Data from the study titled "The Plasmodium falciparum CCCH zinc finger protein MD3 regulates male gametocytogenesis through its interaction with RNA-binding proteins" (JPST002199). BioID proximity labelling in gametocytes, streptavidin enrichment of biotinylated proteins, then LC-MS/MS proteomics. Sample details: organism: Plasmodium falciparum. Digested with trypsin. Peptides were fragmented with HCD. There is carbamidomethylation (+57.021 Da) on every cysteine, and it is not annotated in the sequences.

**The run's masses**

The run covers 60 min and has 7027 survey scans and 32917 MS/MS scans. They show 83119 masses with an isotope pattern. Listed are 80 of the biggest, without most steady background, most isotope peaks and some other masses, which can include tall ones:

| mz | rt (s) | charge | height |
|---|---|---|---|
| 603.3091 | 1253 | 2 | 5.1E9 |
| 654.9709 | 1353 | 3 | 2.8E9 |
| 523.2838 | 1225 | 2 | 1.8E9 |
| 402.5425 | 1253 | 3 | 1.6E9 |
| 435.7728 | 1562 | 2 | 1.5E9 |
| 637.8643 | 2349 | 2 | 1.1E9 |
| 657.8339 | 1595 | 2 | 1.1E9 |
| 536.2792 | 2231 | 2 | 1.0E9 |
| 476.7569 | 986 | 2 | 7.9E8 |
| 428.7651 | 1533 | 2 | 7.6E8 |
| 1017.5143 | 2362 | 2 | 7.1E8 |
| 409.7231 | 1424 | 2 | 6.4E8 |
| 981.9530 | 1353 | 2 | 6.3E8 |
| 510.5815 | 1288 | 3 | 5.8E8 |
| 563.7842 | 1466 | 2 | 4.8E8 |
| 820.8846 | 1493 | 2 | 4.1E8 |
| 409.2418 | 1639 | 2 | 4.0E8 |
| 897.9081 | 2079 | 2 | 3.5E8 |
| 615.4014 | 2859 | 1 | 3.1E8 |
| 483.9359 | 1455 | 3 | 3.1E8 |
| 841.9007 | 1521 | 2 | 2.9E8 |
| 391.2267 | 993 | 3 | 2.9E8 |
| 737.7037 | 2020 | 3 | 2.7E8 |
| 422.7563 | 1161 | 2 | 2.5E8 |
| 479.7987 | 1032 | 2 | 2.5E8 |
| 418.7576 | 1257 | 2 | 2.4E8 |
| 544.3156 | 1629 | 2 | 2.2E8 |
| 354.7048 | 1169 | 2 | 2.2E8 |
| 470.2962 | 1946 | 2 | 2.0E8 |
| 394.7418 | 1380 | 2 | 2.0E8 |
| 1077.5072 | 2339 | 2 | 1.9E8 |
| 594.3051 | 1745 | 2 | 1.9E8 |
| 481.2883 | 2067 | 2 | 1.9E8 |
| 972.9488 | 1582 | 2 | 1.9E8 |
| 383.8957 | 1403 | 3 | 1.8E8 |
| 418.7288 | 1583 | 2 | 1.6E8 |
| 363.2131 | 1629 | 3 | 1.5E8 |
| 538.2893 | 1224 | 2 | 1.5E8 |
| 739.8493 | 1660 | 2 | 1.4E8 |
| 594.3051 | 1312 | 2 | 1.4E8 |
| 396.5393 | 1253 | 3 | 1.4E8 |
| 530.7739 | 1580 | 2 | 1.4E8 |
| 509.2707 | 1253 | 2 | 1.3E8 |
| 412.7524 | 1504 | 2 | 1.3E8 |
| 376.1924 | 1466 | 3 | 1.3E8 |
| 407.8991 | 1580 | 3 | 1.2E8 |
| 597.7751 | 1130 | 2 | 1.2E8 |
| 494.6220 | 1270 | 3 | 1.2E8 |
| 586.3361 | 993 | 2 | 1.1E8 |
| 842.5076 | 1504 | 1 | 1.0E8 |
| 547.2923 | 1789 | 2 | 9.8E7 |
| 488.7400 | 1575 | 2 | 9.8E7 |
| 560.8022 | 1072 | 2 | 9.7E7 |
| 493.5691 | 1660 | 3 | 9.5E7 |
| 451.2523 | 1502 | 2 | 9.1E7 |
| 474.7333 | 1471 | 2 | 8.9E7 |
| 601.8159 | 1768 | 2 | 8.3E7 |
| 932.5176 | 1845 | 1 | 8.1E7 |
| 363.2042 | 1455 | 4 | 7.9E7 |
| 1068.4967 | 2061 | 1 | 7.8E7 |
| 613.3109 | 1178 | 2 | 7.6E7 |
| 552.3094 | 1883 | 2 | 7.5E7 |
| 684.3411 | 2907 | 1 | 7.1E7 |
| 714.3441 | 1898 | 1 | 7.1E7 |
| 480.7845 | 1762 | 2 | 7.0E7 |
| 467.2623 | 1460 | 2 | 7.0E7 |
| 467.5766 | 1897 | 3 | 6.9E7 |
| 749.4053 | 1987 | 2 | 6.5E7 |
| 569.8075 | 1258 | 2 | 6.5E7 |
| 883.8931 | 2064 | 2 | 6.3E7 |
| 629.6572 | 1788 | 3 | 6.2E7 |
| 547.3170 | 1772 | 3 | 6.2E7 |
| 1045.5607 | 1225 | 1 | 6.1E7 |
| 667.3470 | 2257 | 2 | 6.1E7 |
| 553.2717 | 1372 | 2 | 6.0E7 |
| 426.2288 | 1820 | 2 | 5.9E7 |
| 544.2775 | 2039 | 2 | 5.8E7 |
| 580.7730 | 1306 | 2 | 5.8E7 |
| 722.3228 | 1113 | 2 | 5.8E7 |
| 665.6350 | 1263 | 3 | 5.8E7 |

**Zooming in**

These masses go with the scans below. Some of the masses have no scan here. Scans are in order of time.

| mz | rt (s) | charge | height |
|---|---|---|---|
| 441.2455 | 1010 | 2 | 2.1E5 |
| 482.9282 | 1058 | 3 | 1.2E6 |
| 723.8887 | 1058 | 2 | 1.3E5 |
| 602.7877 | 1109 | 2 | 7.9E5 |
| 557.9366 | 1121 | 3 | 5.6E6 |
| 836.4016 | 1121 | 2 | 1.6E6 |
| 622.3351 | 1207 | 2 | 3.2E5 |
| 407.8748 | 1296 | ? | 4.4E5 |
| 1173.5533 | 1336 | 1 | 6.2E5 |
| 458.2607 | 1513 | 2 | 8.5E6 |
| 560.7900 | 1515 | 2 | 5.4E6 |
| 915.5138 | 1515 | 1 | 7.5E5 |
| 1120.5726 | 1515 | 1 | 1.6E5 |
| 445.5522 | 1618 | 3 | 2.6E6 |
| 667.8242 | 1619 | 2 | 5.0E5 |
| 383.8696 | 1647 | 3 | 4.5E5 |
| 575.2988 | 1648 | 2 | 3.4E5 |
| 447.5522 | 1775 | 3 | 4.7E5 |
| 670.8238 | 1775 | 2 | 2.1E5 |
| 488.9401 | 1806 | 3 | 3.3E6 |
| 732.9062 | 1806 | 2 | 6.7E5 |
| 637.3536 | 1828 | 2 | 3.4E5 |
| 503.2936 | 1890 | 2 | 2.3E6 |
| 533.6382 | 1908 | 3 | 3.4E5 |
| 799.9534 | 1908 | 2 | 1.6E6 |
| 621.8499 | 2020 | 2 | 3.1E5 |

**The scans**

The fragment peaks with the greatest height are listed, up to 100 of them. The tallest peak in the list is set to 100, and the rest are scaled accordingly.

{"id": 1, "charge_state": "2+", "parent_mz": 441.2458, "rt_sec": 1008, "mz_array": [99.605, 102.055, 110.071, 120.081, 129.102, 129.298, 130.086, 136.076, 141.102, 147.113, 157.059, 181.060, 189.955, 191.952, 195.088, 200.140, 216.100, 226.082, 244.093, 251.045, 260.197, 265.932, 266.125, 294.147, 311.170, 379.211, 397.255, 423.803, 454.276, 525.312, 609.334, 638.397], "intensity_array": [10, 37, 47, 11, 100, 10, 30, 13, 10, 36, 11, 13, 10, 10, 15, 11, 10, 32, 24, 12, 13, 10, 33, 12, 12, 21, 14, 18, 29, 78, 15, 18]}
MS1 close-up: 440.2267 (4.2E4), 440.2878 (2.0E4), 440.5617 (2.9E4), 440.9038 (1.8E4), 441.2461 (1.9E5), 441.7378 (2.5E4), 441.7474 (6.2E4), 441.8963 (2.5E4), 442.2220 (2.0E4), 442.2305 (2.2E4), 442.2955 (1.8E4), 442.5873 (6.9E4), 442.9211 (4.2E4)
ID: ENIAGHLK [90%]; alternatively ENIHQIK [10%]
Explained peaks (best match): {"147.113": "y1+", "260.197": "y2+", "397.255": "y3+", "454.276": "y4+", "525.312": "y5+", "638.397": "y6+", "244.093": "b2+", "129.102": "y1-H2O+", "130.086": "y1-NH3+", "226.082": "b2-H2O+", "102.055": "a1+", "216.100": "a2+", "195.088": "internal-GH", "266.125": "internal-AGH", "379.211": "internal-IAGH", "110.071": "H immonium"}

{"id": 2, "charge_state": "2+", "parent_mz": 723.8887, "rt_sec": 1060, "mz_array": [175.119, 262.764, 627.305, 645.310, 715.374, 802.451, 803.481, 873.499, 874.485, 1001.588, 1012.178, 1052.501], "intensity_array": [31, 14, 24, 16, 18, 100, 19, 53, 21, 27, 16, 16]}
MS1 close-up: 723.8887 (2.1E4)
ID: DQTTKAPTGPFKR [90%]
Explained peaks: {"175.119": "y1+", "802.451": "y7+", "873.499": "y8+", "1001.588": "y9+", "645.310": "b6+", "627.305": "b6-H2O+", "715.374": "precursor-NH3++"}

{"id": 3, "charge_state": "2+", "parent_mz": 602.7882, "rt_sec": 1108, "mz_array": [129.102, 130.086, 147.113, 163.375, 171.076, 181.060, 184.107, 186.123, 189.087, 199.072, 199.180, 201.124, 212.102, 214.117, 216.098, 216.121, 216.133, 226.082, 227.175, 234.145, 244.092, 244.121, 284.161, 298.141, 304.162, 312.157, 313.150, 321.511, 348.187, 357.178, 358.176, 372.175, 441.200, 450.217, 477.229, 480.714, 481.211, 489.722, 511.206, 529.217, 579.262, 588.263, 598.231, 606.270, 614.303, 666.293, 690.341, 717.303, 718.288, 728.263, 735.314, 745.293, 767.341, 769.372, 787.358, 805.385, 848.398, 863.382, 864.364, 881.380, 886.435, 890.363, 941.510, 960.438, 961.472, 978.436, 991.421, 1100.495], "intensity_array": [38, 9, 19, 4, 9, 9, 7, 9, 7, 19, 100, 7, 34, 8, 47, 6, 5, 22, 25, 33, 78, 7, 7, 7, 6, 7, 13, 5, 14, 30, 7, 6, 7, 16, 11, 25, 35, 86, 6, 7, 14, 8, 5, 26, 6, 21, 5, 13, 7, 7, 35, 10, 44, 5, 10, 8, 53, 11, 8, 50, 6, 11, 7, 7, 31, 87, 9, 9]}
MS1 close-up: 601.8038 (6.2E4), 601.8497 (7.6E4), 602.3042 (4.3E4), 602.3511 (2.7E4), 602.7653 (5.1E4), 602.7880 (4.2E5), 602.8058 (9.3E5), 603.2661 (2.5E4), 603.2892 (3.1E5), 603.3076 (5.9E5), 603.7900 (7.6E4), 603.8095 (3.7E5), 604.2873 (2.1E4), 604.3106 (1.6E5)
ID: NEIIEEENSK [99%]
Explained peaks: {"147.113": "y1+", "234.145": "y2+", "348.187": "y3+", "477.229": "y4+", "606.270": "y5+", "735.314": "y6+", "848.398": "y7+", "244.092": "b2+", "357.178": "b3+", "129.102": "y1-H2O+", "130.086": "y1-NH3+", "216.133": "y2-H2O+", "588.263": "y5-H2O+", "717.303": "y6-H2O+", "718.288": "y6-NH3+", "226.082": "b2-H2O+", "216.098": "a2+", "372.175": "internal-IEE"}

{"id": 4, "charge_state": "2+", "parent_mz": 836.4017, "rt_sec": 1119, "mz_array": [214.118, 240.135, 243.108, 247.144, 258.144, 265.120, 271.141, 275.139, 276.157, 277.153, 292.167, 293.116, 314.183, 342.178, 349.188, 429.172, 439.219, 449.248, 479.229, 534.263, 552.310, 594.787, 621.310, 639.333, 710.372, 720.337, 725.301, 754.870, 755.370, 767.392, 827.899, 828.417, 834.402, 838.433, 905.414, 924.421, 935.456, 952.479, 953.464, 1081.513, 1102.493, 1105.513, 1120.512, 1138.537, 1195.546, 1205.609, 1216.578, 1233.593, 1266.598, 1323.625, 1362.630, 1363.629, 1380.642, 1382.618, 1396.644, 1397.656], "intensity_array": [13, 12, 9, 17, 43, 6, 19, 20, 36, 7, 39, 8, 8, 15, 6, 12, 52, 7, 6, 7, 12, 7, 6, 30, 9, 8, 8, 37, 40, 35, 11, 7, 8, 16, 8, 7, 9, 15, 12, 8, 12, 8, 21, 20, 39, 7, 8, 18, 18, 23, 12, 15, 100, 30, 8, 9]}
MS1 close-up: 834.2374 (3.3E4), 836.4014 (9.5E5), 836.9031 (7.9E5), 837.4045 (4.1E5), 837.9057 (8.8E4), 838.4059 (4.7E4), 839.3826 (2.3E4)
ID: YKGGAGGENAGASLYEK [99%]
Explained peaks: {"276.157": "y2+", "439.219": "y3+", "552.310": "y4+", "639.333": "y5+", "710.372": "y6+", "767.392": "y7+", "838.433": "y8+", "952.479": "y9+", "1081.513": "y10+", "1138.537": "y11+", "1195.546": "y12+", "1266.598": "y13+", "1323.625": "y14+", "1380.642": "y15+", "754.870": "y16++", "292.167": "b2+", "349.188": "b3+", "534.263": "b6+", "720.337": "b8+", "905.414": "b10+", "1120.512": "b13+", "1233.593": "b14+", "1396.644": "b15+", "258.144": "y2-H2O+", "935.456": "y9-NH3+", "1362.630": "y15-H2O+", "1363.629": "y15-NH3+", "275.139": "b2-NH3+", "1102.493": "b13-H2O+", "1216.578": "b14-NH3+", "827.899": "precursor-NH3++", "243.108": "internal-NAG", "265.120": "internal-YE-CO", "277.153": "internal-LY", "293.116": "internal-YE", "314.183": "internal-KGGA", "755.370": "y16++ iso1", "1397.656": "b15+ iso1"}

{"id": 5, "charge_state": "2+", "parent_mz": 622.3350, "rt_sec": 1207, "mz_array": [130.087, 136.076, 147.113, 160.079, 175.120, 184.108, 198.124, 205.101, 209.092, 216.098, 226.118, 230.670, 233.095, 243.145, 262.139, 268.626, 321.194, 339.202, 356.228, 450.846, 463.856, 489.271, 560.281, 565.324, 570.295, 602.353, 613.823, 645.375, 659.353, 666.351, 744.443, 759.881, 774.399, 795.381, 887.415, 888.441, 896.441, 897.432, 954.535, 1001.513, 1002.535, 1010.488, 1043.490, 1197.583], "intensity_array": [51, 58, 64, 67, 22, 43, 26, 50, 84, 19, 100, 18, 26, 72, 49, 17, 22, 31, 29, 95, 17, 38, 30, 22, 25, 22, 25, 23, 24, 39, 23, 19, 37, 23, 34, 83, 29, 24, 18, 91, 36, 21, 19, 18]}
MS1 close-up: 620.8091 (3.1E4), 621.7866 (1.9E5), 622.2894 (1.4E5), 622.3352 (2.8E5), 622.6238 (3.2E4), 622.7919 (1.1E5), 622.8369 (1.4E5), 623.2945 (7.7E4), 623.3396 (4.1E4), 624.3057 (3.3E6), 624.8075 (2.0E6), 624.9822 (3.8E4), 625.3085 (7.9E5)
ID: NKINGDINIDK [99%]
Explained peaks: {"147.113": "y1+", "262.139": "y2+", "489.271": "y4+", "602.353": "y5+", "774.399": "y7+", "888.441": "y8+", "1001.513": "y9+", "243.145": "b2+", "356.228": "b3+", "130.087": "y1-NH3+", "226.118": "b2-NH3+", "339.202": "b3-NH3+", "613.823": "precursor-NH3++"}

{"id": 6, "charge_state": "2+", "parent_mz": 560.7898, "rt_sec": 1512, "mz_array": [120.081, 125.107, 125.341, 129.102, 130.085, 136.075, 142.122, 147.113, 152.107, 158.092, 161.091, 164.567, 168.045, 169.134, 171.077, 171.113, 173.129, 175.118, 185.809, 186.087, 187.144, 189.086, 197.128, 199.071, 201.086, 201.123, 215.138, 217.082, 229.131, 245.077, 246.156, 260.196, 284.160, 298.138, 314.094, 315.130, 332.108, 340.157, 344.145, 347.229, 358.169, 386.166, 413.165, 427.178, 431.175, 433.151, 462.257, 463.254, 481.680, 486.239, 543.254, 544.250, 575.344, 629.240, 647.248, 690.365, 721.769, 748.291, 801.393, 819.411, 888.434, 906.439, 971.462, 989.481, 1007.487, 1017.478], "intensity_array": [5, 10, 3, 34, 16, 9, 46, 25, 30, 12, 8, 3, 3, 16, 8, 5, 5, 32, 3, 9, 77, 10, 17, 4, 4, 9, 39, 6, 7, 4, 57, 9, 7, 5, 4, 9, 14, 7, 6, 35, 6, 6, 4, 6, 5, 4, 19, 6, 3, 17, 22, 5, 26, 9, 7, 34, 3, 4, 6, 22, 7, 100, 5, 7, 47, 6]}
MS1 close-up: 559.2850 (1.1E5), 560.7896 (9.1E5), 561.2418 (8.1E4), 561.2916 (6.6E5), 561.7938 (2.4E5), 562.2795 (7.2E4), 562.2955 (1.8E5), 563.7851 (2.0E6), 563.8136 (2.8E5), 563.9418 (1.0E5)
ID: LTSEDLDSIK [99%]
Explained peaks: {"147.113": "y1+", "260.196": "y2+", "347.229": "y3+", "462.257": "y4+", "575.344": "y5+", "690.365": "y6+", "819.411": "y7+", "906.439": "y8+", "1007.487": "y9+", "215.138": "b2+", "129.102": "y1-H2O+", "130.085": "y1-NH3+", "801.393": "y7-H2O+", "888.434": "y8-H2O+", "989.481": "y9-H2O+", "197.128": "b2-H2O+", "284.160": "b3-H2O+", "187.144": "a2+", "161.091": "internal-TS-CO", "171.077": "internal-TS-H2O", "173.129": "internal-SI-CO", "189.086": "internal-TS", "199.071": "internal-SE-H2O", "201.123": "internal-SI", "217.082": "internal-SE", "245.077": "internal-ED", "332.108": "internal-SED", "344.145": "internal-DLD", "431.175": "internal-DLDS"}

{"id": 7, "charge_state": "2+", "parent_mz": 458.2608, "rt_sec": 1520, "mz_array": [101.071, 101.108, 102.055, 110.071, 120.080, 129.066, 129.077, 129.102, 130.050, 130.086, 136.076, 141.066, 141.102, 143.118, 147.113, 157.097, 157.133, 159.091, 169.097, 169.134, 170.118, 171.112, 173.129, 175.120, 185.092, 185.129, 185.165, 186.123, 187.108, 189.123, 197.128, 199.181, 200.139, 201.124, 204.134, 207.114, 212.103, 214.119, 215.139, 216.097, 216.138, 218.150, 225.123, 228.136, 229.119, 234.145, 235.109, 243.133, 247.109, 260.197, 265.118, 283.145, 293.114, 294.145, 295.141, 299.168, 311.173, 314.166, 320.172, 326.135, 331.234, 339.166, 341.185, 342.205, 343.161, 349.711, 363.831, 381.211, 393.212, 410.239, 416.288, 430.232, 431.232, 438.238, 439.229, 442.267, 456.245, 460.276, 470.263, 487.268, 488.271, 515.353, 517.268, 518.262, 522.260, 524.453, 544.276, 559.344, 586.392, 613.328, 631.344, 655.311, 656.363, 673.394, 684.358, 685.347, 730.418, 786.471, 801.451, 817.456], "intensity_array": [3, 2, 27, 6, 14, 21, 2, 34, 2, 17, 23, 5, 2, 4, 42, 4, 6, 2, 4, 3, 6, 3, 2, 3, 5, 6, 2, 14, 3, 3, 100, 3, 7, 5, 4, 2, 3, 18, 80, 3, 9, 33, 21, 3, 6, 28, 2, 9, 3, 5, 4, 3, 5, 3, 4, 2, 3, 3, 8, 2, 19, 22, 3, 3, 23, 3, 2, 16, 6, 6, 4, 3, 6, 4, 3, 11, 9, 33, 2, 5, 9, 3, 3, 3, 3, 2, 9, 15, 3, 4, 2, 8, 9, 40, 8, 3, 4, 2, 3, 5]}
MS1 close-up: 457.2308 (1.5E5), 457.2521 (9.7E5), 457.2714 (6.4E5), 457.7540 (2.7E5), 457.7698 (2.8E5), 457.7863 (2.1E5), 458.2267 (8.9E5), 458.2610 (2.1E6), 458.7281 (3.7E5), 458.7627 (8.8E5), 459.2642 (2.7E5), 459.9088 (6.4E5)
ID: EINVEIAK [99%]
Explained peaks: {"147.113": "y1+", "218.150": "y2+", "331.234": "y3+", "460.276": "y4+", "559.344": "y5+", "673.394": "y6+", "786.471": "y7+", "243.133": "b2+", "456.245": "b4+", "129.102": "y1-H2O+", "130.086": "y1-NH3+", "200.139": "y2-H2O+", "201.124": "y2-NH3+", "442.267": "y4-H2O+", "656.363": "y6-NH3+", "225.123": "b2-H2O+", "339.166": "b3-H2O+", "438.238": "b4-H2O+", "102.055": "a1+", "215.139": "a2+", "157.133": "internal-IA-CO", "185.129": "internal-IA", "186.123": "internal-NV-CO", "214.119": "internal-NV", "228.136": "internal-IN", "229.119": "internal-VE", "343.161": "internal-NVE", "101.108": "K immonium"}

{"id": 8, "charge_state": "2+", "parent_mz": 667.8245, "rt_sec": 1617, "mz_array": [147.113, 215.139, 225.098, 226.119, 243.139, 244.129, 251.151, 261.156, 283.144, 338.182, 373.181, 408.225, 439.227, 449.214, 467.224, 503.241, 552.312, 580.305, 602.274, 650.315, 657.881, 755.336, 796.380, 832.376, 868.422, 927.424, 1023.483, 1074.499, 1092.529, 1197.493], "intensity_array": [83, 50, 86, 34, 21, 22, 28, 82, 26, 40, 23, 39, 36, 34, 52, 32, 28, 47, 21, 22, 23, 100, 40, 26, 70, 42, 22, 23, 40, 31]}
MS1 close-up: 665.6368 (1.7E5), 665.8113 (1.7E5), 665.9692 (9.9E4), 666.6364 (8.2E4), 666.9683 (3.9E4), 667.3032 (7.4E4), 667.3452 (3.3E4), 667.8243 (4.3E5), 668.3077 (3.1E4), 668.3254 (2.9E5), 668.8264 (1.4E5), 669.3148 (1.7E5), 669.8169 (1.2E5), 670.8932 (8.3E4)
ID: IESHLSEMFNK [99%]
Explained peaks: {"147.113": "y1+", "261.156": "y2+", "408.225": "y3+", "755.336": "y6+", "868.422": "y7+", "503.241": "y8++", "1092.529": "y9+", "243.139": "b2+", "467.224": "b4+", "580.305": "b5+", "796.380": "b7+", "927.424": "b8+", "1074.499": "b9+", "244.129": "y2-NH3+", "602.274": "y10-H2O++", "449.214": "b4-H2O+", "215.139": "a2+", "439.227": "a4+", "552.312": "a5+", "225.098": "internal-SH", "251.151": "internal-HL", "338.182": "internal-SHL"}

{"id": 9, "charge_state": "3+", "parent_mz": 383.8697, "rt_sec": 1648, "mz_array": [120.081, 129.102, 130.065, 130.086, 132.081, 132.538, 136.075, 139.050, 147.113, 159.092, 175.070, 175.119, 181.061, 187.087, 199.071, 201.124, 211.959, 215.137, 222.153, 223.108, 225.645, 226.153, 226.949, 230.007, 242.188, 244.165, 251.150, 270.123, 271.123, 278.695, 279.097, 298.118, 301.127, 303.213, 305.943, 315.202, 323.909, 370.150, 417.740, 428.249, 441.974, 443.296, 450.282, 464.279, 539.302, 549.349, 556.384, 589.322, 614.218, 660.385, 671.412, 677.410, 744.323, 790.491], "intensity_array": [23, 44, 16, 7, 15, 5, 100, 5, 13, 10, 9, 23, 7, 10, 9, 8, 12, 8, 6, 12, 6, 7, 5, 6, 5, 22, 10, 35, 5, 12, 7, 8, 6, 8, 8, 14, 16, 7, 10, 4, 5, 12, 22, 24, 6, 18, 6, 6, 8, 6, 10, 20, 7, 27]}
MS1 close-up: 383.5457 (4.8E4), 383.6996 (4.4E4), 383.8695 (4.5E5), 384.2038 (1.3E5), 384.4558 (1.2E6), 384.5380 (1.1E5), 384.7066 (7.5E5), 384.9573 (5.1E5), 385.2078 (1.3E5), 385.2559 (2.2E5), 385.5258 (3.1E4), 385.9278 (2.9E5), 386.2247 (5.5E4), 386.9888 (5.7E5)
ID: EWYDLKAPK [99%]
Explained peaks: {"147.113": "y1+", "244.165": "y2+", "315.202": "y3+", "443.296": "y4+", "222.153": "y4++", "556.384": "y5+", "278.695": "y5++", "671.412": "y6+", "417.740": "y7++", "129.102": "y1-H2O+", "130.086": "y1-NH3+", "226.153": "y2-H2O+", "298.118": "b2-H2O+", "428.249": "internal-DLKA", "136.075": "Y immonium", "159.092": "W immonium"}
Probable second peptide in the scan: LEDSYHLQVFKR [z=4] - y1+ 175.119, y2+ 303.213, y3+ 450.282, y4+ 549.349, y5+ 677.410, y6+ 790.491

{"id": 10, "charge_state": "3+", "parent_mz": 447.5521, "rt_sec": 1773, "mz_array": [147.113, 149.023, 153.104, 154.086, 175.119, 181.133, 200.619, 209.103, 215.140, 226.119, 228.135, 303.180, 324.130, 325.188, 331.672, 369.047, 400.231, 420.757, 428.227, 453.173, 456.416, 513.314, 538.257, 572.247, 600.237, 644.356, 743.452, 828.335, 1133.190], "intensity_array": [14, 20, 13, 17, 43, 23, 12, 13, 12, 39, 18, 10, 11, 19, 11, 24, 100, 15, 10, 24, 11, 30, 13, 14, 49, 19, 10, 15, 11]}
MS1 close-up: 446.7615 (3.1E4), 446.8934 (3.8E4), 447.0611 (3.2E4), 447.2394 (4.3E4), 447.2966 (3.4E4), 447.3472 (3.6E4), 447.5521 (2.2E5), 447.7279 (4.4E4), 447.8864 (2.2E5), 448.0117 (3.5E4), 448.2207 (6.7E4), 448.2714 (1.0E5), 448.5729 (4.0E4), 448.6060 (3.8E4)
ID: AHDEFPMLPQR [99%]
Explained peaks: {"175.119": "y1+", "303.180": "y2+", "400.231": "y3+", "200.619": "y3++", "513.314": "y4+", "644.356": "y5+", "209.103": "b2+", "324.130": "b3+", "453.173": "b4+", "600.237": "b5+", "828.335": "b7+", "572.247": "a5+", "226.119": "internal-PQ"}

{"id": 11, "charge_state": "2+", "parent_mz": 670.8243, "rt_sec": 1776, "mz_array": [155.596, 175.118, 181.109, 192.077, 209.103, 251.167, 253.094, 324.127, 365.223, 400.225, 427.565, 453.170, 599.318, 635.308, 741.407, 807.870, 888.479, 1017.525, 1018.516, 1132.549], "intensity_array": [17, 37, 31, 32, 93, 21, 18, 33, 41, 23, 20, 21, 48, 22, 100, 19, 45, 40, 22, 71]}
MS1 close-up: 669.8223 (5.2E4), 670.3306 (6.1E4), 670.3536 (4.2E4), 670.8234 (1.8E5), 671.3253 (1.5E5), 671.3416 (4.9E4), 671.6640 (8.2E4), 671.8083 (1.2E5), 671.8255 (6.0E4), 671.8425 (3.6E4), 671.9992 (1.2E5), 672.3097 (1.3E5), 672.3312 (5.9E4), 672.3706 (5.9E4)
Same neutral mass as scan 10, at another charge and at about the same time. Shared peaks include scan 10's b2+, b3+, b4+, y1+ and y3+.
ID: AHDEFPMLPQR [99%]
Explained peaks: {"175.118": "y1+", "400.225": "y3+", "741.407": "y6+", "888.479": "y7+", "1017.525": "y8+", "1132.549": "y9+", "635.308": "y10++", "209.103": "b2+", "324.127": "b3+", "453.170": "b4+", "181.109": "a2+", "253.094": "internal-HD"}

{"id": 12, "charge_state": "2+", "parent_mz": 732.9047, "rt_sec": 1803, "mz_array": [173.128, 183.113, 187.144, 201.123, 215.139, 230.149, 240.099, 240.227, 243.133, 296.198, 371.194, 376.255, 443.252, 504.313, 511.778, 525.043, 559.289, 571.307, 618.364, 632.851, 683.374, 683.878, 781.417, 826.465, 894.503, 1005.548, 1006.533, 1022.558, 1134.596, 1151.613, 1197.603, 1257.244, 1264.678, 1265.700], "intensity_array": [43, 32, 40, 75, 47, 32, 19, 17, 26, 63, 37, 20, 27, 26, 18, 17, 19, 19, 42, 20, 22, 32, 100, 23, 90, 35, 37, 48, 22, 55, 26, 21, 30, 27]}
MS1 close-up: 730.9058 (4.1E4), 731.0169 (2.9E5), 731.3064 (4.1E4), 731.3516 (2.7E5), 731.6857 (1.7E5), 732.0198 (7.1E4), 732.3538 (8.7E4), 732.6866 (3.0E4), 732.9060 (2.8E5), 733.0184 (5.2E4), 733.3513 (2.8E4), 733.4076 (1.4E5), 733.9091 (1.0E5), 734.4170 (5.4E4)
ID: VTLEQLYNGATKK [99%]
Explained peaks: {"376.255": "y3+", "504.313": "y5+", "618.364": "y6+", "781.417": "y7+", "894.503": "y8+", "1022.558": "y9+", "511.778": "y9++", "1151.613": "y10+", "1264.678": "y11+", "632.851": "y11++", "683.374": "y12++", "201.123": "b2+", "443.252": "b4+", "571.307": "b5+", "1005.548": "y9-NH3+", "1134.596": "y10-NH3+", "183.113": "b2-H2O+", "296.198": "b3-H2O+", "173.128": "a2+", "187.144": "internal-TL-CO", "215.139": "internal-TL", "230.149": "internal-TK", "243.133": "internal-LE", "371.194": "internal-LEQ", "683.878": "y12++ iso1"}

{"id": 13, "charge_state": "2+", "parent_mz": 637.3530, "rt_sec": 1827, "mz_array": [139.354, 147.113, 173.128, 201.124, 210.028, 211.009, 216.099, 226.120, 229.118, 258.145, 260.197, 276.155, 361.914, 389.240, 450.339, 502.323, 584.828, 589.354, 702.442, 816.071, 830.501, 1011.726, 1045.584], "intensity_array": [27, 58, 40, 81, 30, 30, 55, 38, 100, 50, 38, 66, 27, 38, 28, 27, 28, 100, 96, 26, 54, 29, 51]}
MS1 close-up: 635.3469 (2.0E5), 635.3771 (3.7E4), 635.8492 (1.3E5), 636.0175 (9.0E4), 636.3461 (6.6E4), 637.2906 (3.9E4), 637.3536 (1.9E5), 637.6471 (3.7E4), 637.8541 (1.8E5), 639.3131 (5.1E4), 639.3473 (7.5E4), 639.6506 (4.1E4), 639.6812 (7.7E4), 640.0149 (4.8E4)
ID: LDSQQISLLEK [99%]
Explained peaks: {"147.113": "y1+", "276.155": "y2+", "389.240": "y3+", "502.323": "y4+", "589.354": "y5+", "702.442": "y6+", "830.501": "y7+", "1045.584": "y9+", "229.118": "b2+", "258.145": "y2-H2O+", "201.124": "a2+", "216.099": "internal-SQ"}

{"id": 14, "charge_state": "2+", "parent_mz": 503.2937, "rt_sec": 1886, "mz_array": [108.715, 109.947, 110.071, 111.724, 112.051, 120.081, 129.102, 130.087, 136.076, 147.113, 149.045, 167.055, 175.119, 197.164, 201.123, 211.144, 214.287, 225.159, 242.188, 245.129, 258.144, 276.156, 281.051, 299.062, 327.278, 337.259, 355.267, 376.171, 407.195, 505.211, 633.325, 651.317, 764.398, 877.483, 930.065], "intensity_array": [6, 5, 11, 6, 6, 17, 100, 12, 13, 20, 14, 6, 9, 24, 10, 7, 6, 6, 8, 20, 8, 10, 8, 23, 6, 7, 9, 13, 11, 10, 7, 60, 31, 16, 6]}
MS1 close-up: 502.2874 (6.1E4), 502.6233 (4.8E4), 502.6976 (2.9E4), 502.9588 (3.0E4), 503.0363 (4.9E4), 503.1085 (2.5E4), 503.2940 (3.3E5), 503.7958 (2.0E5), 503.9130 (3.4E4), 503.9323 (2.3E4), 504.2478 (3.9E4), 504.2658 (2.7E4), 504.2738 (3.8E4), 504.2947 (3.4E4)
ID: KLLPFMEK [99%]
Explained peaks: {"147.113": "y1+", "276.156": "y2+", "407.195": "y3+", "651.317": "y5+", "764.398": "y6+", "877.483": "y7+", "242.188": "b2+", "355.267": "b3+", "129.102": "y1-H2O+", "130.087": "y1-NH3+", "258.144": "y2-H2O+", "225.159": "b2-NH3+", "337.259": "b3-H2O+", "327.278": "a3+", "211.144": "internal-LP", "245.129": "internal-PF", "376.171": "internal-PFM", "505.211": "internal-PFME", "120.081": "F immonium"}

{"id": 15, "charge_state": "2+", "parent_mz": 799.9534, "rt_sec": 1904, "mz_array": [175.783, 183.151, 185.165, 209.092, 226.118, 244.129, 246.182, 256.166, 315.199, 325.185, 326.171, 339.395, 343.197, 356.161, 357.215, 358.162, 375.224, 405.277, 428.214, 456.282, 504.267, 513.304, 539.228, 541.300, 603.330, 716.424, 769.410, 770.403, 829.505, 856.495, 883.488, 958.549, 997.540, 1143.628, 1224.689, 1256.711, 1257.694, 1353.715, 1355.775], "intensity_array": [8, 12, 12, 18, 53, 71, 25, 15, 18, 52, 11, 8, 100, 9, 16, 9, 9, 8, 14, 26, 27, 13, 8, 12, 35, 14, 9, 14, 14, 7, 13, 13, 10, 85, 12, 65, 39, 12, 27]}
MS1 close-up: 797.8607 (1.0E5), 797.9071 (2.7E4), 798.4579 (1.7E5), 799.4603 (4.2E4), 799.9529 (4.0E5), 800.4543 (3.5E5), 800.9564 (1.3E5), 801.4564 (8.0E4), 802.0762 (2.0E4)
ID: DKVIGQEIIVEEVK [99%]
Explained peaks: {"246.182": "y2+", "375.224": "y3+", "504.267": "y4+", "603.330": "y5+", "716.424": "y6+", "829.505": "y7+", "958.549": "y8+", "1143.628": "y10+", "1256.711": "y11+", "1355.775": "y12+", "244.129": "b2+", "343.197": "b3+", "456.282": "b4+", "513.304": "b5+", "770.403": "b7+", "883.488": "b8+", "1224.689": "b11+", "1353.715": "b12+", "357.215": "y3-H2O+", "226.118": "b2-H2O+", "325.185": "b3-H2O+", "326.171": "b3-NH3+", "315.199": "a3+", "358.162": "internal-VEE", "428.214": "internal-IGQE"}

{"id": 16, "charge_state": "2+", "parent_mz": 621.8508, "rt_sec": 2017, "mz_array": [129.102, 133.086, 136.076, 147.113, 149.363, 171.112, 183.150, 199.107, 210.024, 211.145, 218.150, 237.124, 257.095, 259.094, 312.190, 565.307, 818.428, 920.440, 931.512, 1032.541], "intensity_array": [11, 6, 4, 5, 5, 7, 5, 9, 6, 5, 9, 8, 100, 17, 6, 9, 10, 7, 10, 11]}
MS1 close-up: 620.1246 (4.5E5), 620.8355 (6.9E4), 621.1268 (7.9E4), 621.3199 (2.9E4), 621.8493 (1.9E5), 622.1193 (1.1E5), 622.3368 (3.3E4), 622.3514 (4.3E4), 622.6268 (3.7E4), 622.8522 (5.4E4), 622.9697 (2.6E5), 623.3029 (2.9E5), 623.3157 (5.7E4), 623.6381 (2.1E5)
ID: IPTLTQLEEAK [99%]
Explained peaks: {"147.113": "y1+", "218.150": "y2+", "818.428": "y7+", "931.512": "y8+", "1032.541": "y9+", "565.307": "y10++", "211.145": "b2+", "312.190": "b3+", "129.102": "y1-H2O+", "183.150": "a2+"}

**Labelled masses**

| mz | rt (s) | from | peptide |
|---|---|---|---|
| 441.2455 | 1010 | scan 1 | ENIAGHLK |
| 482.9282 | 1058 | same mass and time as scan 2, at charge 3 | DQTTKAPTGPFKR |
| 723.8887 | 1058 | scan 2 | DQTTKAPTGPFKR |
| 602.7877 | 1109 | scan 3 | NEIIEEENSK |
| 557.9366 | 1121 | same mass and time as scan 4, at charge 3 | YKGGAGGENAGASLYEK |
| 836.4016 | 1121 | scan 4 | YKGGAGGENAGASLYEK |
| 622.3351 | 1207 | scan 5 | NKINGDINIDK |
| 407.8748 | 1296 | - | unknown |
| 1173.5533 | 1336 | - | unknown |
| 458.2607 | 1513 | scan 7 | EINVEIAK |
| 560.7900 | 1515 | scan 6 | LTSEDLDSIK |
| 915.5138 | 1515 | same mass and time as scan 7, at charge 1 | EINVEIAK |
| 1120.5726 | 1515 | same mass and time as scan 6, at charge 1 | LTSEDLDSIK |
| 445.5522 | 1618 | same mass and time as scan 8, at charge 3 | IESHLSEMFNK |
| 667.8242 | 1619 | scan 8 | IESHLSEMFNK |
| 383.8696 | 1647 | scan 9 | EWYDLKAPK |
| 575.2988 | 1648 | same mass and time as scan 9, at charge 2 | EWYDLKAPK |
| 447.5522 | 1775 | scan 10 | AHDEFPMLPQR |
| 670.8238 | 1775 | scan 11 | AHDEFPMLPQR |
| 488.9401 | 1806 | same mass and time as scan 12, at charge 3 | VTLEQLYNGATKK |
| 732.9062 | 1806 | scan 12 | VTLEQLYNGATKK |
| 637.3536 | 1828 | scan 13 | LDSQQISLLEK |
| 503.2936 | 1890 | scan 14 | KLLPFMEK |
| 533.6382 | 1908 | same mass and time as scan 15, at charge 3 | DKVIGQEIIVEEVK |
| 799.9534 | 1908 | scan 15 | DKVIGQEIIVEEVK |
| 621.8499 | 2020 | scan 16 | IPTLTQLEEAK |